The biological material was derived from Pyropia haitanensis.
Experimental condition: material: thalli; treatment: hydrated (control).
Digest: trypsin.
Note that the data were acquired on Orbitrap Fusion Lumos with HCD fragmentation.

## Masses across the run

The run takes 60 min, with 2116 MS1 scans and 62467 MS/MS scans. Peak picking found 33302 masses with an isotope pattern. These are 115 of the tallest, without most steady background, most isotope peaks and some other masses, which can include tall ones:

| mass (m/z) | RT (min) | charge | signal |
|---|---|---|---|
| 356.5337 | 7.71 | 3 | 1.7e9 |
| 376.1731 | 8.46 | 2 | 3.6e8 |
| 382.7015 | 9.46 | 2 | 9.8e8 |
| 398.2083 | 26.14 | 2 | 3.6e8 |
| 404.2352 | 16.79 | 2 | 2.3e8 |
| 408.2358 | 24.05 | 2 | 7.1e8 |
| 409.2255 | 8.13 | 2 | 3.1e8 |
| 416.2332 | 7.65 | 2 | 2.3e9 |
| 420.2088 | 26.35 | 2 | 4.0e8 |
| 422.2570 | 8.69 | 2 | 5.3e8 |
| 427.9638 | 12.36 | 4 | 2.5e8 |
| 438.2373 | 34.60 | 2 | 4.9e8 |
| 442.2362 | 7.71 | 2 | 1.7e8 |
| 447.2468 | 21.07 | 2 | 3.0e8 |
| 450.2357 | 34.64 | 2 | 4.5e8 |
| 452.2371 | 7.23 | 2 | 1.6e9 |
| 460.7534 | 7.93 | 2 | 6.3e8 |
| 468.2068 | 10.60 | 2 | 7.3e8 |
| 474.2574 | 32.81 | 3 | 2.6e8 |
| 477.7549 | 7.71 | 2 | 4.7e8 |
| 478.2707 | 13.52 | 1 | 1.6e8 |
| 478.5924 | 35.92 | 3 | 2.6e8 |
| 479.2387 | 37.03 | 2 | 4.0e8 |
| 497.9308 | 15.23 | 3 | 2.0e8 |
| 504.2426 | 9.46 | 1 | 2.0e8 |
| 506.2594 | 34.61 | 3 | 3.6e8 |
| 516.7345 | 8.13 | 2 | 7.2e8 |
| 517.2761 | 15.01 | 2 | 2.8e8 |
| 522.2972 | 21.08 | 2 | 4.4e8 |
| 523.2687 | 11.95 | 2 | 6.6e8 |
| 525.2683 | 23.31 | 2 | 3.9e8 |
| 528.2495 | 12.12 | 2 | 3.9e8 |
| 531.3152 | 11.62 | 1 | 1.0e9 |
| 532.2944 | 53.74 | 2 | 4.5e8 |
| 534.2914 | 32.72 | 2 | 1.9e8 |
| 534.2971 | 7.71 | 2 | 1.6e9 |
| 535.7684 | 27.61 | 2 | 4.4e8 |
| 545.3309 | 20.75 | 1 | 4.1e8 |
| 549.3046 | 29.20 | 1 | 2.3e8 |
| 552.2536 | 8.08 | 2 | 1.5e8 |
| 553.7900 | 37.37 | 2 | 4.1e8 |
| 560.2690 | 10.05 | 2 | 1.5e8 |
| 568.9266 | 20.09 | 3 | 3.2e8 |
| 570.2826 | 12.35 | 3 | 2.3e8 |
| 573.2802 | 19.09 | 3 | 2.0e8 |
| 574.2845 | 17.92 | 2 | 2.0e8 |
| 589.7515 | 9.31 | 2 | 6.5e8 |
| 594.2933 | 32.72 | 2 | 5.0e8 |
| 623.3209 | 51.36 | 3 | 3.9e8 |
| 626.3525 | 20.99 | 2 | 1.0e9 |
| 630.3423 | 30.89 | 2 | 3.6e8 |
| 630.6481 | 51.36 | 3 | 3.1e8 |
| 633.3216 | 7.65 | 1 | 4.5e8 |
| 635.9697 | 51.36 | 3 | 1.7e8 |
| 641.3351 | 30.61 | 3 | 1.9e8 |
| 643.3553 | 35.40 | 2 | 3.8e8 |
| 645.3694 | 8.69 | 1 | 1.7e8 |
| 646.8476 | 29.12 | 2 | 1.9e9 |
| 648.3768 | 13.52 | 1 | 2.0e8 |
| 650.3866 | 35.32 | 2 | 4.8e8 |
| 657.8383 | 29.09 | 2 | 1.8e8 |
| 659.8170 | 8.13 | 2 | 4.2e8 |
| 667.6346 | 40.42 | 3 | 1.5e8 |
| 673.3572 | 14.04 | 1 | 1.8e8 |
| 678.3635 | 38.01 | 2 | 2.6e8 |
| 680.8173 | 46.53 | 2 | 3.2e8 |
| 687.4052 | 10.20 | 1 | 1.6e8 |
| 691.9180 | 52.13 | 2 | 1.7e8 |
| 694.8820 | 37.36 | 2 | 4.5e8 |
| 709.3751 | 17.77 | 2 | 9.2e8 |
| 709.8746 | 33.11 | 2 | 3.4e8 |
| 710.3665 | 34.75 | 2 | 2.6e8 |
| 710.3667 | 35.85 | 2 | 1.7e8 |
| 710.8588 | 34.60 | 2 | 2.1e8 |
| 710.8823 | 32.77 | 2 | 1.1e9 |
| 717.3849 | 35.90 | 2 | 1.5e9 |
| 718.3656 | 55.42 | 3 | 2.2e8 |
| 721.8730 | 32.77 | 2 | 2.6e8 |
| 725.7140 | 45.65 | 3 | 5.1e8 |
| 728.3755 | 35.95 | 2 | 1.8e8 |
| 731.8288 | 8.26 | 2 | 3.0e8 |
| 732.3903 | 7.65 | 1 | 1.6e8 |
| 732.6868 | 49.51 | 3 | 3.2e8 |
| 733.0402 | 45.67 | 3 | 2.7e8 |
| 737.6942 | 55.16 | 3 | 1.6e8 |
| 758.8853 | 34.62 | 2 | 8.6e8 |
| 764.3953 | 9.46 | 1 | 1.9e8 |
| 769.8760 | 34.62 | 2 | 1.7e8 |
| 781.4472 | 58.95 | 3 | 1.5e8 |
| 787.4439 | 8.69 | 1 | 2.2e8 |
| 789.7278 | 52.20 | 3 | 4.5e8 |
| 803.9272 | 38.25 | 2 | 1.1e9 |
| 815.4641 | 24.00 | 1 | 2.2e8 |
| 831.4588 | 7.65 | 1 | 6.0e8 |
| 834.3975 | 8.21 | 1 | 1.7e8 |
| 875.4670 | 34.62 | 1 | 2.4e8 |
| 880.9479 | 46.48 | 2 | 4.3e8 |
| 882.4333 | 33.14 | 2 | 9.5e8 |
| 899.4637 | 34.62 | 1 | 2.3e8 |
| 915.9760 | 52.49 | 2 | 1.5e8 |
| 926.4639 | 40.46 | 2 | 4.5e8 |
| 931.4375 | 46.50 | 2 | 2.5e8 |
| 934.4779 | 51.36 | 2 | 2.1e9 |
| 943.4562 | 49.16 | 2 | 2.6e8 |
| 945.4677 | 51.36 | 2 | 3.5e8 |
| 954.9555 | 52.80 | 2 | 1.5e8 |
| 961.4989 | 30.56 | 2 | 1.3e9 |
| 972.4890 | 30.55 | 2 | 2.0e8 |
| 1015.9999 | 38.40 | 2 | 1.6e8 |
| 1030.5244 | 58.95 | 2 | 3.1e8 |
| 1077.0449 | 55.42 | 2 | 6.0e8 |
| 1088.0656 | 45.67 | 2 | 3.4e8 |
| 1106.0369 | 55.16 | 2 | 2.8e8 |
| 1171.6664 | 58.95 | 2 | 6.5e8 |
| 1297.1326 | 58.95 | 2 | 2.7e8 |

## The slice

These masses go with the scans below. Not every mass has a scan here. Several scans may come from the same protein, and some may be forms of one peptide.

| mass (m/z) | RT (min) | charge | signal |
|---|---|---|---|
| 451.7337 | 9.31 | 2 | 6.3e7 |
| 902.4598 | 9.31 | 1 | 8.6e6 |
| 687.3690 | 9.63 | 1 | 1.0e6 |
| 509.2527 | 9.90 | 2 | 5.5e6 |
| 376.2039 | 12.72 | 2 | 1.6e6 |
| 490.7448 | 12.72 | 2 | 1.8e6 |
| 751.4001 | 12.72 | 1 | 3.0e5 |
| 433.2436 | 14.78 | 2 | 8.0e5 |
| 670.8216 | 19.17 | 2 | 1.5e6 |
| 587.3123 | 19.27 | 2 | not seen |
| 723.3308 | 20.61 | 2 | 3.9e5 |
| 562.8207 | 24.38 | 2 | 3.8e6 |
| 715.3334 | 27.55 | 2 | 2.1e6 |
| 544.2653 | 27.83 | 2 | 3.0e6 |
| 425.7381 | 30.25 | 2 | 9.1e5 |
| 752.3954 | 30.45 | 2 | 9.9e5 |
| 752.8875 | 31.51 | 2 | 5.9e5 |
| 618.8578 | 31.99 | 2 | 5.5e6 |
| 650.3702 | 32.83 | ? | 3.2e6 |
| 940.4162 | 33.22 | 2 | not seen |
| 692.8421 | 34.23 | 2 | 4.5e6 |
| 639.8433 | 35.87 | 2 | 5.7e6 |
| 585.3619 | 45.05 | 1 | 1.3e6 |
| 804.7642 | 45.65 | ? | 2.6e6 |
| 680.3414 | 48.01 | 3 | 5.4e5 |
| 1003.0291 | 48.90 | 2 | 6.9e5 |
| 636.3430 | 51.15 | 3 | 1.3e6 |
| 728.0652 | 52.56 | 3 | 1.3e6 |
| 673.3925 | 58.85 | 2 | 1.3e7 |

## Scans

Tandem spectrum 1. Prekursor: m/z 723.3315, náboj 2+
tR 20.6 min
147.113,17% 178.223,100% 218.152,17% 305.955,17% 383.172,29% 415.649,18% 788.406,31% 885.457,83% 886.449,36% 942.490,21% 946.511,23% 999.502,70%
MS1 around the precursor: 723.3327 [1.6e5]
Sequences that fit:
* AGGGGM[Oxidation]GGPGGPMDLAK	90%
Matched peaks: 147.113: y(1); 218.152: y(2); 383.172: b(6)-64; 788.406: y(8); 885.457: y(9); 999.502: y(11)

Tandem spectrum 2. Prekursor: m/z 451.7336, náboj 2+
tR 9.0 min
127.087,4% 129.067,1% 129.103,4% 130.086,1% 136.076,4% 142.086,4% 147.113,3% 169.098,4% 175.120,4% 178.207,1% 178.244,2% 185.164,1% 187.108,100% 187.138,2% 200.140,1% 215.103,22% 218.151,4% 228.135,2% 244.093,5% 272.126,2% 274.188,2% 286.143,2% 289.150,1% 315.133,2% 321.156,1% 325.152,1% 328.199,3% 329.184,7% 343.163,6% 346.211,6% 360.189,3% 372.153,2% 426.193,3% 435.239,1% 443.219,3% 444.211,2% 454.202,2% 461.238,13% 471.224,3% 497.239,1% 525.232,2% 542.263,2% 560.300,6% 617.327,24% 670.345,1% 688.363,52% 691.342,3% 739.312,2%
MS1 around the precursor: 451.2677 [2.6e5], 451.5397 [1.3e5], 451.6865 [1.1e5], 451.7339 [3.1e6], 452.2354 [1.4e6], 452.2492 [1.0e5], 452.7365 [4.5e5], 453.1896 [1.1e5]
Sequences that fit:
* DVAGVDQAK	99%
Matched peaks: 129.067: int AG; 129.103: y(1)-18; 130.086: y(1)-17; 147.113: y(1); 187.108: a(2); 200.140: y(2)-18; 215.103: b(2); 218.151: y(2); 228.135: int VAG; 244.093: int DQ; 272.126: int GVD; 286.143: b(3); 315.133: int DQA; 325.152: b(4)-18; 328.199: y(3)-18; 329.184: y(3)-17; 343.163: b(4); 346.211: y(3); 443.219: prec-17^2; 444.211: y(4)-17; 461.238: y(4); 560.300: y(5); 617.327: y(6); 688.363: y(7)

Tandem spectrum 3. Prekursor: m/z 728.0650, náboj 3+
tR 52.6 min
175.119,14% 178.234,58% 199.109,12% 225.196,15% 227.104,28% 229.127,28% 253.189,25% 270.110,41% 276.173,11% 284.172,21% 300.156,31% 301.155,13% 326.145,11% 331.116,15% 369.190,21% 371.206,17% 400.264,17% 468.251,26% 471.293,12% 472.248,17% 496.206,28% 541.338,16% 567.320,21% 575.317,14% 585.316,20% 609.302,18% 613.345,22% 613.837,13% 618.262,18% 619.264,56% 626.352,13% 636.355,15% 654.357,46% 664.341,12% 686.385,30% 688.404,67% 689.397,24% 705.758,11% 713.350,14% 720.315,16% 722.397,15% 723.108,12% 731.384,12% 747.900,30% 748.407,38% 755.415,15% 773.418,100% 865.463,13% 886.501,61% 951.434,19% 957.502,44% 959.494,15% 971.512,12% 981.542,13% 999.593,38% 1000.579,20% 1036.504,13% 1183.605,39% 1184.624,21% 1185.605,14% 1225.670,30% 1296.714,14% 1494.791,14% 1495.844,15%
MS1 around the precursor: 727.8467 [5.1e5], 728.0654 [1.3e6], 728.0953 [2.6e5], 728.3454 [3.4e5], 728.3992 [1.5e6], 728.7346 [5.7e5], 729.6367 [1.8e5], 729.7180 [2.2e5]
Sequences that fit: no peptide assigned

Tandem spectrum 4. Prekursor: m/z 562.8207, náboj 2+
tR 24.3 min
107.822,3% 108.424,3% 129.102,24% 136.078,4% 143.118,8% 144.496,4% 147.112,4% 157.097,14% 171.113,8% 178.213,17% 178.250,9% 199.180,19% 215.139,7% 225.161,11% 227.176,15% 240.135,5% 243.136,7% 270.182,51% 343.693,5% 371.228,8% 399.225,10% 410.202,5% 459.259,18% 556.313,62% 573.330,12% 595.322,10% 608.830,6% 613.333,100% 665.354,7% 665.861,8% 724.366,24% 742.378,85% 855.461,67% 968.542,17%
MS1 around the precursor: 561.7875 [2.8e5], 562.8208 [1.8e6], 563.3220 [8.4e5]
Sequences that fit:
* GVILEGPPGTGK	99%
Matched peaks: 129.102: a(2); 147.112: y(1); 157.097: b(2); 199.180: int IL-28; 215.139: int LE-28; 227.176: int IL; 243.136: int LE; 270.182: b(3); 410.202: int PPGTG; 459.259: y(5); 556.313: y(6); 595.322: y(7)-18; 613.333: y(7); 724.366: y(8)-18; 742.378: y(8); 855.461: y(9); 968.542: y(10)

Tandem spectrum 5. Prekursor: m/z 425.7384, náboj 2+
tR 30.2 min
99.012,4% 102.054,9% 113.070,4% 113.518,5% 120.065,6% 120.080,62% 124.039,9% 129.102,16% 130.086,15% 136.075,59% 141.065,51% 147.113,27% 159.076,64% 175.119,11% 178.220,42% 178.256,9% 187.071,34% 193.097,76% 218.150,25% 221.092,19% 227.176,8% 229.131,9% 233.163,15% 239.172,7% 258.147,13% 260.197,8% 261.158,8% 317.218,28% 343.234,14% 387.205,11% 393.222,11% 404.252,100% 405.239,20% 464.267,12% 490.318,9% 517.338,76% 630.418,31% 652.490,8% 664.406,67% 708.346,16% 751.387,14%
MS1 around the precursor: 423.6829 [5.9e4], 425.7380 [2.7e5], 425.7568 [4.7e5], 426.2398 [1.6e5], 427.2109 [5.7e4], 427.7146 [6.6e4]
Sequences that fit:
* GEFLSGIK	98%
Matched peaks: 102.054: E immonium; 120.080: F immonium; 129.102: y(1)-18; 130.086: y(1)-17; 147.113: y(1); 159.076: a(2); 187.071: b(2); 233.163: int FL-28; 258.147: int LSG; 260.197: y(2); 261.158: int FL; 317.218: y(3); 404.252: y(4); 517.338: y(5); 664.406: y(6)

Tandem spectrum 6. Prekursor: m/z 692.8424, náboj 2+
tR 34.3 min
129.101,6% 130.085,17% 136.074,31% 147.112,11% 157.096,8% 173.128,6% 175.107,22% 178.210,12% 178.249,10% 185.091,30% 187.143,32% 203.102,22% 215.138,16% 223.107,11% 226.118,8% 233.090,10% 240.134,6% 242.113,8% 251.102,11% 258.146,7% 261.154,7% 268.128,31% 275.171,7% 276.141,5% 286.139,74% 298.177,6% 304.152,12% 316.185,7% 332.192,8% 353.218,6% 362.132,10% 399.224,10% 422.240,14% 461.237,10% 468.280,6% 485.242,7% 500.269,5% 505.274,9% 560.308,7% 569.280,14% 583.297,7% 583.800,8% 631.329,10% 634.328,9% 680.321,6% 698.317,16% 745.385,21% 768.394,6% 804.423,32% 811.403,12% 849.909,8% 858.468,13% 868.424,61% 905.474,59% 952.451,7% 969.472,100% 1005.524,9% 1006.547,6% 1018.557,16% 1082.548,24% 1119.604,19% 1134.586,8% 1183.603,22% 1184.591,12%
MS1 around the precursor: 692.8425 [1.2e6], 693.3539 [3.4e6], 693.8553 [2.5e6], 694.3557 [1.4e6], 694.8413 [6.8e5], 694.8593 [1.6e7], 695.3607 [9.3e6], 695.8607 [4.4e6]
Sequences that fit:
* YSEFINAVEANK	99%
Matched peaks: 129.101: y(1)-18; 130.085: y(1)-17; 136.074: Y immonium; 147.112: y(1); 223.107: a(2); 233.090: b(2)-18; 251.102: b(2); 261.154: y(2); 332.192: y(3); 362.132: b(3)-18; 461.237: y(4); 560.308: y(5); 631.329: y(6); 745.385: y(7); 858.468: y(8); 1005.524: y(9); 1134.586: y(10)
Probably mixed in: TTTITGLEM[Oxidation]FQK (2+), giving 203.102: b(2); 275.171: y(2); 304.152: b(3); 422.240: y(3); 698.317: y(5); 811.403: y(6); 868.424: y(7); 969.472: y(8); 1082.548: y(9); 1183.603: y(10)

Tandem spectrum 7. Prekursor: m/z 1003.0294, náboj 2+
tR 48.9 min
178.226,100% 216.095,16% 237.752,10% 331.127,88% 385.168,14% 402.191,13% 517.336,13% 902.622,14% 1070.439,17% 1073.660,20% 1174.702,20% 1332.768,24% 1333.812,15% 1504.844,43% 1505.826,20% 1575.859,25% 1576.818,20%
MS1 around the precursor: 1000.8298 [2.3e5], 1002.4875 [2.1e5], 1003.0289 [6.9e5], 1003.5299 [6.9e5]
Sequences that fit:
* TNDVAGDGTTTATVLASAIVK	90%
Matched peaks: 216.095: b(2); 331.127: b(3); 517.336: y(5); 1073.660: y(11); 1174.702: y(12); 1332.768: y(14); 1504.844: y(16); 1575.859: y(17)

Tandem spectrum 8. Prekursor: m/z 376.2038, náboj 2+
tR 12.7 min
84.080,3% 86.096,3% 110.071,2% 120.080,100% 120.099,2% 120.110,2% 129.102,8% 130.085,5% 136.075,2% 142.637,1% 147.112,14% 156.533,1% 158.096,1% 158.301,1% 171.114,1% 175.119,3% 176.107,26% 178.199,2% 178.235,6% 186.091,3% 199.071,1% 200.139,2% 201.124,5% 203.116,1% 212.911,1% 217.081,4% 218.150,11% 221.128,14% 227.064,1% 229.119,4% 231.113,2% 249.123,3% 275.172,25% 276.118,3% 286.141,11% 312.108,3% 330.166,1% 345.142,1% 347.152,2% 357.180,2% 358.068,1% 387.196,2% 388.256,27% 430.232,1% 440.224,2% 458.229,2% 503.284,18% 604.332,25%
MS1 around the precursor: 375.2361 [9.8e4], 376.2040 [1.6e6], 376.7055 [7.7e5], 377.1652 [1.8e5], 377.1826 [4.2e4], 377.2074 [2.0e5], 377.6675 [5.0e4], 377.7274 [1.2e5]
Sequences that fit:
* FTDLGAK	99%
Matched peaks: 84.080: K-17 immonium; 86.096: L/I immonium; 120.080: F immonium; 129.102: y(1)-18; 130.085: y(1)-17; 147.112: y(1); 171.114: int LG; 199.071: int TD-18; 200.139: y(2)-18; 201.124: y(2)-17; 217.081: int TD; 218.150: y(2); 221.128: a(2); 229.119: int DL; 231.113: b(2)-18; 249.123: b(2); 275.172: y(3); 286.141: int DLG; 330.166: int TDL; 388.256: y(4); 503.284: y(5); 604.332: y(6)

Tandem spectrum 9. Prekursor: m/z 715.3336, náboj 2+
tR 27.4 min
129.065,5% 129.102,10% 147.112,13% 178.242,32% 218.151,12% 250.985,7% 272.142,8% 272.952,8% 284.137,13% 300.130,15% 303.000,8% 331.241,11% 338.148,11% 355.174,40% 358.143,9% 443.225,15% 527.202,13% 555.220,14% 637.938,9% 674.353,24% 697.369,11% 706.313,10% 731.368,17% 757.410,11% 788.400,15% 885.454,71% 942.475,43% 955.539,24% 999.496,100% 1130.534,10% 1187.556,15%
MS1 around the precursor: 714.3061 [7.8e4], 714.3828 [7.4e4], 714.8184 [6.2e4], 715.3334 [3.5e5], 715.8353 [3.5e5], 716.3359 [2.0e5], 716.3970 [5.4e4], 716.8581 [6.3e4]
Compared with scan 1, this peptide measures about 16.00 Da lighter. The peaks in common include scan 1's y(1), y(2), y(8), y(9) and y(11).
Sequences that fit:
* AGGGGMGGPGGPMDLAK	99%
Matched peaks: 129.065: b(2); 129.102: y(1)-18; 147.112: y(1); 218.151: y(2); 300.130: b(5); 443.225: y(9)^2; 527.202: b(8)-18; 555.220: int PGGPMD; 674.353: y(6); 706.313: prec-18^2; 731.368: y(7); 788.400: y(8); 885.454: y(9); 942.475: y(10); 999.496: y(11); 1130.534: y(12); 1187.556: y(13)

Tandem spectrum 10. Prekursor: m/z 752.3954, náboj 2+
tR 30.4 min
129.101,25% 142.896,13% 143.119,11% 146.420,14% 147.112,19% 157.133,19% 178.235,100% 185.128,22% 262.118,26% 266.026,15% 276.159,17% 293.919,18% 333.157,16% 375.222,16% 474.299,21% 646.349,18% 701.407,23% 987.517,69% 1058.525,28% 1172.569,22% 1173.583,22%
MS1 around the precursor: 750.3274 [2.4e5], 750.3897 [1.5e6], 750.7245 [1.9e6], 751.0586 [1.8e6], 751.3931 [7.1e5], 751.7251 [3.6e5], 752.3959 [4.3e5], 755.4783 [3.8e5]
Sequences that fit:
* IAFNAGDNGAVVVEK	99%
Matched peaks: 129.101: y(1)-18; 147.112: y(1); 157.133: a(2); 185.128: b(2); 262.118: int FN; 276.159: y(2); 333.157: int AFN; 375.222: y(3); 474.299: y(4); 701.407: y(7); 987.517: y(10); 1172.569: y(12)

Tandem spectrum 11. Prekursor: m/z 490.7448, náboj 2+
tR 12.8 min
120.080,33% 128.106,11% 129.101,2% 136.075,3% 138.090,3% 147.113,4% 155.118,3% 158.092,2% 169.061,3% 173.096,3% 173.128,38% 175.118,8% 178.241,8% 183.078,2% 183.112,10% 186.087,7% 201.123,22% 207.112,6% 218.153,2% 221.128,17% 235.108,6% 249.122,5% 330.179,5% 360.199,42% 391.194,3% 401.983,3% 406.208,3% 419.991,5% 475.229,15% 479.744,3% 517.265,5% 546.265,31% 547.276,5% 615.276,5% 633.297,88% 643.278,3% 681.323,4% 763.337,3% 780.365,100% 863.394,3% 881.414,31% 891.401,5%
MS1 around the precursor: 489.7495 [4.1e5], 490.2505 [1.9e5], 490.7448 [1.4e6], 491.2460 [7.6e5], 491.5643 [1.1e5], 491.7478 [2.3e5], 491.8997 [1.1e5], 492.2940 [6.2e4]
Sequences that fit:
* VTFSADGQR	99%
Matched peaks: 120.080: F immonium; 158.092: y(1)-17; 173.128: a(2); 175.118: y(1); 183.112: b(2)-18; 186.087: int GQ; 201.123: b(2); 207.112: int FS-28; 221.128: int TF-28; 235.108: int FS; 249.122: int TF; 330.179: b(3)-18; 360.199: y(3); 475.229: y(4); 546.265: y(5); 633.297: y(6); 763.337: y(7)-17; 780.365: y(7); 863.394: y(8)-18; 881.414: y(8)

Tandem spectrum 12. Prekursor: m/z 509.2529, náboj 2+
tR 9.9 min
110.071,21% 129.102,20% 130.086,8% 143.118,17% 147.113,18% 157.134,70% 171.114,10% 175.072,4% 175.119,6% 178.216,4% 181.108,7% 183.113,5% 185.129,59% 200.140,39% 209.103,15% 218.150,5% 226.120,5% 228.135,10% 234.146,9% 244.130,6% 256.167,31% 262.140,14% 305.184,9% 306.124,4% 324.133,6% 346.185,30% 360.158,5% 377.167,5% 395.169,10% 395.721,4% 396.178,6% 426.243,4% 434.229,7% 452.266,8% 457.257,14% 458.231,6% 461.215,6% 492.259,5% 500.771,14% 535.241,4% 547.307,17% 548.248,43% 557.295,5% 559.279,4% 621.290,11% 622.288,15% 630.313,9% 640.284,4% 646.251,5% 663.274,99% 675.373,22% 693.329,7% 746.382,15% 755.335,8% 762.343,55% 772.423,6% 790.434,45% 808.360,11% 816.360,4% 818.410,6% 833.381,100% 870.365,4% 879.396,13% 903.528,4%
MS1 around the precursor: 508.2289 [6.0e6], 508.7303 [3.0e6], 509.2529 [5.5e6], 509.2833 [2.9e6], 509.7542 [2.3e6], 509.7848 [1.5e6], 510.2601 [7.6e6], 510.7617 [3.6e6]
Sequences that fit:
* ALAVDSDGNR	99%
Matched peaks: 143.118: int AV-28; 157.134: a(2); 171.114: int AV; 175.119: y(1); 185.129: b(2); 256.167: b(3); 346.185: y(3); 461.215: y(4); 548.248: y(5); 557.295: b(6); 646.251: y(6)-17; 663.274: y(6); 762.343: y(7); 816.360: y(8)-17; 833.381: y(8)
Probably mixed in: HADAPFDDK (2+), giving 147.113: y(1); 209.103: b(2); 262.140: y(2); 324.133: b(3); 377.167: y(3); 395.169: b(4); 621.290: y(5)

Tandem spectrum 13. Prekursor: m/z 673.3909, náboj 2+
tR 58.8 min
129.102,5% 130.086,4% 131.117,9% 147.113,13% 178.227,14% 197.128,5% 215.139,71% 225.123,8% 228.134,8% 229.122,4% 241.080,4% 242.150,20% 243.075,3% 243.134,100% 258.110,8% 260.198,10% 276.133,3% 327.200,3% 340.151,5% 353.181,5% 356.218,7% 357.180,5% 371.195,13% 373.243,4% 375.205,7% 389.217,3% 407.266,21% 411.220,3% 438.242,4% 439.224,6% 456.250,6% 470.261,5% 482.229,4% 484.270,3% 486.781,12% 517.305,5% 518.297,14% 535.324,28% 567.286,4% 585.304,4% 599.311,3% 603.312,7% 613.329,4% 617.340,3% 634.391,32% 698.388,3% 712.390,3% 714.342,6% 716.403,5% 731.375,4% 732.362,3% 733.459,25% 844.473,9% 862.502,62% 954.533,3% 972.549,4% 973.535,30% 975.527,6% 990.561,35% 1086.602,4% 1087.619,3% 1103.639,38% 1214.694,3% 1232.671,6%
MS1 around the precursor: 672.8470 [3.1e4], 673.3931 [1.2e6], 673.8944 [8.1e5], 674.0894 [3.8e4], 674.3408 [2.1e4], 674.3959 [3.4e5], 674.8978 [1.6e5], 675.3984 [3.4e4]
Sequences that fit:
* LELQEVVQFLK	99%
Matched peaks: 129.102: y(1)-18; 130.086: y(1)-17; 147.113: y(1); 215.139: a(2); 225.123: b(2)-18; 228.134: int VQ; 242.150: int LQ; 243.134: b(2); 258.110: int QE; 260.198: y(2); 276.133: int QF; 327.200: int VVQ; 353.181: int ELQ-18; 356.218: b(3); 371.195: int ELQ; 375.205: int VQF; 389.217: int QFL; 407.266: y(3); 470.261: int LQEV; 486.781: y(8)-18^2; 518.297: y(4)-17; 535.324: y(4); 634.391: y(5); 712.390: b(6); 733.459: y(6); 862.502: y(7); 972.549: y(8)-18; 973.535: y(8)-17; 990.561: y(8); 1103.639: y(9)

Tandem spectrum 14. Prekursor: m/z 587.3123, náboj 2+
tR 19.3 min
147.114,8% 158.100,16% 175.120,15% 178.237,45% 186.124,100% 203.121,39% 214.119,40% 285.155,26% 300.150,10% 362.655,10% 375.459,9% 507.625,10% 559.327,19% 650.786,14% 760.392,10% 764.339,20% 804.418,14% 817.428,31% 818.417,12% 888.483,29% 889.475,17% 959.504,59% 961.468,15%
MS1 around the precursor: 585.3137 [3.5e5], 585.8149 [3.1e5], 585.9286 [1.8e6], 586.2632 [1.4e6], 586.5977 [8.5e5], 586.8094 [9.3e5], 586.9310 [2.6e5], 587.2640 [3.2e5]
Sequences that fit:
* NVAAGSNPMAIK via the M+1 peak	99%
Matched peaks: 147.114: y(1); 186.124: a(2); 214.119: b(2); 285.155: b(3); 559.327: y(5); 760.392: y(7); 817.428: y(8); 959.504: y(10)

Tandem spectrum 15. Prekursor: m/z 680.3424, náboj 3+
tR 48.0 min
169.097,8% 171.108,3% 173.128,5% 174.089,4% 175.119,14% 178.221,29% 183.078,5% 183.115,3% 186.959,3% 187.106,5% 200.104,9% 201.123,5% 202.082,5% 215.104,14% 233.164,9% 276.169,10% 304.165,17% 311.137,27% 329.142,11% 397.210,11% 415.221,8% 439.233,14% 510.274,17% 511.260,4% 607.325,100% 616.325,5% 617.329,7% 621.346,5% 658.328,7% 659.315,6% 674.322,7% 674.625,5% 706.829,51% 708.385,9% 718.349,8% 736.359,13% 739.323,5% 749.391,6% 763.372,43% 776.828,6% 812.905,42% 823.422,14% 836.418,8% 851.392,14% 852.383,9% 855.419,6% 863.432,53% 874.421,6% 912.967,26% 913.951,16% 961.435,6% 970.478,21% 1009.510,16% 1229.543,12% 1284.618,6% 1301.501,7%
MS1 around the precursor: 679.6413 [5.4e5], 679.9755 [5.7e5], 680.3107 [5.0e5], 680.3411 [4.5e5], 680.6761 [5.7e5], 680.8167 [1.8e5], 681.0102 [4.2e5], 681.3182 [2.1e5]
Sequences that fit:
* VDVTVLPAEQESGAGEFLR + a sodium ion in place of a proton (+21.982 Da) (site open)	90%
Matched peaks: 175.119: y(1); 187.106: a(2); 215.104: b(2); 397.210: b(4)-18; 415.221: b(4); 621.346: y(5); 706.829: y(13)^2; 749.391: y(7); 763.372: y(14)^2; 812.905: y(15)^2; 863.432: y(16)^2; 912.967: y(17)^2; 970.478: y(18)^2

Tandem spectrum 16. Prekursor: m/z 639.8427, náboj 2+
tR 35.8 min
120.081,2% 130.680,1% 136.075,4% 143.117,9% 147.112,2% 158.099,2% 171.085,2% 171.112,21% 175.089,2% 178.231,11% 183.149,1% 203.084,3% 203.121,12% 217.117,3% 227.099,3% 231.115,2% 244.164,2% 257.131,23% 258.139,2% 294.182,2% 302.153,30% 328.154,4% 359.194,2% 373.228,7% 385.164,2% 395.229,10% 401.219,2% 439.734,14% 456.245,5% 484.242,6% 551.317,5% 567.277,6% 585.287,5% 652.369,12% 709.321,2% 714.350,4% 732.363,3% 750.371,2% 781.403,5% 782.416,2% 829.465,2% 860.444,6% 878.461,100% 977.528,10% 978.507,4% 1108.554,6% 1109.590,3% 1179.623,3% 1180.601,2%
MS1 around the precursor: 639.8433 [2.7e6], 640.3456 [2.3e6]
Sequences that fit:
* VAMVPETGVTFK	99%
Matched peaks: 120.081: F immonium; 143.117: a(2); 147.112: y(1); 171.112: b(2); 175.089: int AM-28; 203.084: int AM; 203.121: int MV-28; 231.115: int MV; 294.182: y(2); 302.153: b(3); 359.194: int TGVT; 373.228: a(4); 395.229: y(3); 401.219: b(4); 439.734: y(8)^2; 484.242: int PETGV; 551.317: y(5); 585.287: int PETGVT; 652.369: y(6); 781.403: y(7); 860.444: y(8)-18; 878.461: y(8); 977.528: y(9); 1108.554: y(10); 1179.623: y(11)

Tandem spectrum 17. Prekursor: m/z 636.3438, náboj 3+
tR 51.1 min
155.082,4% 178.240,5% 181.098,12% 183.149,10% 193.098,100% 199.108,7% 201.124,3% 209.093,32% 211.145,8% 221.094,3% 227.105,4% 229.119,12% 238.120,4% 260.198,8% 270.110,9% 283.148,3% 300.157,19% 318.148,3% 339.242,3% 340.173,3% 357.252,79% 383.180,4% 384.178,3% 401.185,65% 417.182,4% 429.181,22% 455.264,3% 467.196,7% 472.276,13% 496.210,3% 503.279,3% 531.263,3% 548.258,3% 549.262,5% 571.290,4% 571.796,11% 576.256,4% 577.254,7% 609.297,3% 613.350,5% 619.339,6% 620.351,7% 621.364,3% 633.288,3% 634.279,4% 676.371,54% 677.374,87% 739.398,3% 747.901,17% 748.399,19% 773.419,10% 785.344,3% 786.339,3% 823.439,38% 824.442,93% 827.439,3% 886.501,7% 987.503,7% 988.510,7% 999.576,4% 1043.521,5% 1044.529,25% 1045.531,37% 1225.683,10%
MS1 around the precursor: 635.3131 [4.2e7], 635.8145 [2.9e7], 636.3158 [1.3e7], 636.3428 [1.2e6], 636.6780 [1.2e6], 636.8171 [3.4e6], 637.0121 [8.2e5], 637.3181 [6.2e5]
Sequences that fit: no peptide assigned

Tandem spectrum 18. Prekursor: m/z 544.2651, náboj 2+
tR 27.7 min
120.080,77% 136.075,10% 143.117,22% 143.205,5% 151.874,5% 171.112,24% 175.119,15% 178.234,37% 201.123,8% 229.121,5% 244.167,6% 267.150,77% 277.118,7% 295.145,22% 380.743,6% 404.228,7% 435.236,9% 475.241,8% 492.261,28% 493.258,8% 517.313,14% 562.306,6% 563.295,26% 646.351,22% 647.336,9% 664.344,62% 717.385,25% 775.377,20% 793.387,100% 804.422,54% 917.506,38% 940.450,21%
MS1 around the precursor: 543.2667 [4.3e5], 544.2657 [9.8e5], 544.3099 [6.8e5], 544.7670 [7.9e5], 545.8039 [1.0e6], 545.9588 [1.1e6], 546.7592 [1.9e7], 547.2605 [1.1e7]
Sequences that fit:
* FFETAGPYR	99%
Matched peaks: 120.080: F immonium; 136.075: Y immonium; 175.119: y(1); 267.150: a(2); 277.118: int FE; 295.145: b(2); 435.236: y(3); 492.261: y(4); 563.295: y(5); 664.344: y(6); 775.377: y(7)-18; 793.387: y(7); 940.450: y(8)

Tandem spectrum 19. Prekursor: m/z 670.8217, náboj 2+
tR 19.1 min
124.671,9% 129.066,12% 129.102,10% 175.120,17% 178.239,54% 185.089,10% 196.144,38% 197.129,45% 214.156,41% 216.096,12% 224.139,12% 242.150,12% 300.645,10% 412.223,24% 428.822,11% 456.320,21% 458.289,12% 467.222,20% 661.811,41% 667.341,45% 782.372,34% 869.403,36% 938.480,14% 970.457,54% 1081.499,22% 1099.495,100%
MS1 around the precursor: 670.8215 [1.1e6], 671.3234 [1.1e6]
Sequences that fit:
* QIETSDSLYER	99%
Matched peaks: 175.120: y(1); 214.156: a(2); 224.139: b(2)-18; 242.150: b(2); 467.222: y(3); 661.811: prec-18^2; 667.341: y(5); 782.372: y(6); 869.403: y(7); 970.457: y(8); 1081.499: y(9)-18; 1099.495: y(9)

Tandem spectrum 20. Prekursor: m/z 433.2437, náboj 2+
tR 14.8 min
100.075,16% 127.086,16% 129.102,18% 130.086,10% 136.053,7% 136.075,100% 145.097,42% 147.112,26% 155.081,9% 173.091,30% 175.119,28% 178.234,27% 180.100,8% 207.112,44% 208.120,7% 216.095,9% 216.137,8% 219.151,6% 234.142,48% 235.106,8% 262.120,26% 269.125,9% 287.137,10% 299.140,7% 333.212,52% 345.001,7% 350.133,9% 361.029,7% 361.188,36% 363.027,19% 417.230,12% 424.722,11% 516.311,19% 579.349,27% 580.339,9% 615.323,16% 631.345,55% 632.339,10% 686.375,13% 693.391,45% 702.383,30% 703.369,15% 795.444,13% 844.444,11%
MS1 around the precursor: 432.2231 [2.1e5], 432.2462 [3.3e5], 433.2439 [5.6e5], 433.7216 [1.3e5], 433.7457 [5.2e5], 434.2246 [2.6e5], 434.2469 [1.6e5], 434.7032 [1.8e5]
Sequences that fit:
* ATNFVVSK	99%
Matched peaks: 129.102: y(1)-18; 130.086: y(1)-17; 145.097: a(2); 147.112: y(1); 155.081: b(2)-18; 173.091: b(2); 234.142: y(2); 269.125: b(3)-18; 287.137: b(3); 333.212: y(3); 361.188: int NFV; 579.349: y(5); 632.339: b(6); 693.391: y(6)

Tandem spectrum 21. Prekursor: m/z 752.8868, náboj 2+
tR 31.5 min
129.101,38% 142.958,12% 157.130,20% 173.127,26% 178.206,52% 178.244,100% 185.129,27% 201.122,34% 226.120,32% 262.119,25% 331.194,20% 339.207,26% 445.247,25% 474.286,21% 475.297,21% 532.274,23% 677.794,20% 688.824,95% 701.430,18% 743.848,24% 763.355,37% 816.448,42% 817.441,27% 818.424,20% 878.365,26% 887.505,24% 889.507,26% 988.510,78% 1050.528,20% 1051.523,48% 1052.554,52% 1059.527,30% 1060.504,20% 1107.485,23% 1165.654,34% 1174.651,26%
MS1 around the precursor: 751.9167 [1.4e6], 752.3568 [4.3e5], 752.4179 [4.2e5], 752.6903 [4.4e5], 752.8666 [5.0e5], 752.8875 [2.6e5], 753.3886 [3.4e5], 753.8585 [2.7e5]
Sequences that fit:
* IAFNAGDN[Deamidated]GAVVVEK	90%
Matched peaks: 129.101: y(1)-18; 157.130: a(2); 185.129: b(2); 474.286: y(4); 701.430: y(7); 816.448: y(8); 988.510: y(10); 1059.527: y(11)

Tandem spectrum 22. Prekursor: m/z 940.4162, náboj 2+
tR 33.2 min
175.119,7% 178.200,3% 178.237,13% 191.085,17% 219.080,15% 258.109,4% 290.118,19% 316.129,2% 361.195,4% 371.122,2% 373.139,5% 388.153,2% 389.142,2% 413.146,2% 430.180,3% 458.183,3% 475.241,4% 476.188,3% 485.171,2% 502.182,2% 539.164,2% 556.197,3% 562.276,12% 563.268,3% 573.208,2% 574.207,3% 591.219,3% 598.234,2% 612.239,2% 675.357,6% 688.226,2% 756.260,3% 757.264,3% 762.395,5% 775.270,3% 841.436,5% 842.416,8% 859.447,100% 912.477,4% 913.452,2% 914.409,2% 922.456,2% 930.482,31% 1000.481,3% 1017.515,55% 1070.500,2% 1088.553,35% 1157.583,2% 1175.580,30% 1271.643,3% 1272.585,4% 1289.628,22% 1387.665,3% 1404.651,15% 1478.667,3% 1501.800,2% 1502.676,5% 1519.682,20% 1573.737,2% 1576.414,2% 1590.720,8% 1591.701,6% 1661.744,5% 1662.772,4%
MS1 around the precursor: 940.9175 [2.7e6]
Sequences that fit:
* SMAADDNSASAPSLSNWR	99%
Matched peaks: 175.119: y(1); 191.085: a(2); 219.080: b(2); 258.109: int AAD; 290.118: b(3); 361.195: y(2); 373.139: int AADD; 475.241: y(3); 476.188: b(5); 562.276: y(4); 573.208: b(6)-18; 591.219: b(6); 675.357: y(5); 688.226: b(7)-17; 762.395: y(6); 775.270: b(8)-17; 841.436: y(7)-18; 842.416: y(7)-17; 859.447: y(7); 912.477: y(8)-18; 913.452: y(8)-17; 930.482: y(8); 1000.481: y(9)-17; 1017.515: y(9); 1088.553: y(10); 1157.583: y(11)-18; 1175.580: y(11); 1272.585: y(12)-17; 1289.628: y(12); 1404.651: y(13); 1502.676: y(14)-17; 1519.682: y(14); 1590.720: y(15); 1661.744: y(16)

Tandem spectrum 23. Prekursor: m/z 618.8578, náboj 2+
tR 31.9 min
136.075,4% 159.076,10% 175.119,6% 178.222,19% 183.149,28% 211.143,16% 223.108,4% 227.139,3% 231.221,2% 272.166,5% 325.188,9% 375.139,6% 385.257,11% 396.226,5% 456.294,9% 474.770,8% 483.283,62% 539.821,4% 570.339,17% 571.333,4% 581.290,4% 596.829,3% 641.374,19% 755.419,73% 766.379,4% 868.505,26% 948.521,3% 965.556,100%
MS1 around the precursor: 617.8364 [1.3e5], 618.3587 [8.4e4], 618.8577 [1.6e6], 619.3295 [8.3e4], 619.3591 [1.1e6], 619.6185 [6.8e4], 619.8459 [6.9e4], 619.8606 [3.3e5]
Sequences that fit:
* TGLPLNANAPIR	99%
Matched peaks: 159.076: b(2); 175.119: y(1); 183.149: int LP-28; 211.143: int LP; 325.188: int PLN; 385.257: y(3); 396.226: int PLNA; 456.294: y(4); 474.770: y(9)-17^2; 483.283: y(9)^2; 539.821: y(10)^2; 570.339: y(5); 641.374: y(6); 755.419: y(7); 868.505: y(8); 948.521: y(9)-17; 965.556: y(9)

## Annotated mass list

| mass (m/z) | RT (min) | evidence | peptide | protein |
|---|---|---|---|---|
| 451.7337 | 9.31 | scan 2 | DVAGVDQAK | Uncharacterized protein (A0ACC3BMM8) |
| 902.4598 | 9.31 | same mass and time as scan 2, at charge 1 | DVAGVDQAK | Uncharacterized protein (A0ACC3BMM8) |
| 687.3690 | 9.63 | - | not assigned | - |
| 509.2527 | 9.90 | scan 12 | ALAVDSDGNR | Uncharacterized protein (A0ACC3BMM8) |
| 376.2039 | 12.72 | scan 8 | FTDLGAK | Uncharacterized protein (A0ACC3BMM8) |
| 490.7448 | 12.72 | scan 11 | VTFSADGQR | Uncharacterized protein (A0ACC3BMM8) |
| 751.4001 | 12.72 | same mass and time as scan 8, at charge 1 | FTDLGAK | Uncharacterized protein (A0ACC3BMM8) |
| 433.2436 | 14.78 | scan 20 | ATNFVVSK | groEL |
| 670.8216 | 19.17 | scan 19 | QIETSDSLYER | groEL |
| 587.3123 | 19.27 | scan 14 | NVAAGSNPMAIK via the M+1 peak | groEL |
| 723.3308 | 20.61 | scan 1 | AGGGGM[Oxidation]GGPGGPMDLAK | Uncharacterized protein (A0ACC3BMM8) |
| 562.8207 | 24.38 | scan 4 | GVILEGPPGTGK | Uncharacterized protein (A0ACC3BMM8) |
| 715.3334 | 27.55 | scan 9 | AGGGGMGGPGGPMDLAK | Uncharacterized protein (A0ACC3BMM8) |
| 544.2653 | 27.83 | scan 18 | FFETAGPYR | Uncharacterized protein (A0ACC3C0T7) |
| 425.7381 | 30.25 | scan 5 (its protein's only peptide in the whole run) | GEFLSGIK | Uncharacterized protein (A0ACC3BU67) (rests on one peptide) |
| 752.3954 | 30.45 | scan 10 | IAFNAGDNGAVVVEK | a variant or close relative of groEL |
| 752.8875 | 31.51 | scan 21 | IAFNAGDN[Deamidated]GAVVVEK | a variant or close relative of groEL |
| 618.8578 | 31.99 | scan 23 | TGLPLNANAPIR | Uncharacterized protein (A0ACC3C0T7) |
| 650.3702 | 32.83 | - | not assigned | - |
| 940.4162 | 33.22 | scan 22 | SMAADDNSASAPSLSNWR | Uncharacterized protein (A0ACC3BMM8) |
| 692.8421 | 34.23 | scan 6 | YSEFINAVEANK | Uncharacterized protein (A0ACC3BMM8) |
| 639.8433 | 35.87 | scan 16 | VAMVPETGVTFK | Uncharacterized protein (A0ACC3BMM8) |
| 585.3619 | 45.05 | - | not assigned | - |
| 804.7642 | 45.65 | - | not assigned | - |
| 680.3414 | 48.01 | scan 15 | VDVTVLPAEQESGAGEFLR with a sodium ion in place of a proton (+21.982 Da) (unlocalised) | Uncharacterized protein (A0ACC3BMM8) |
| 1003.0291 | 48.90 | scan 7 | TNDVAGDGTTTATVLASAIVK | groEL |
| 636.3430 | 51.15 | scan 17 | not assigned | - |
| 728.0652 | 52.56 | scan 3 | not assigned | - |
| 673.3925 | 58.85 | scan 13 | LELQEVVQFLK | Uncharacterized protein (A0ACC3BMM8) |

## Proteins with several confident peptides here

- Scans 1, 2, 4, 6, 8, 9, 11, 12, 13, 15, 16 and 22: 11 peptides of Uncharacterized protein (I4F81_001363, A0ACC3BMM8, Pyropia yezoensis). These scans cover residues 169-198, 202-220, 241-259, 278-294, 299-330, 335-341 and 345-356 of its 771 residues.
- Scans 7, 10, 14, 19, 20 and 21: 5 peptides of Chaperonin GroEL, chloroplastic (groEL, Q1XDD8, Pyropia yezoensis) or of its close relatives.
- Scans 18 and 23: 2 peptides of Uncharacterized protein (I4F81_006313, A0ACC3C0T7, Pyropia yezoensis). These scans cover residues 120-128 and 263-274 of its 321 residues.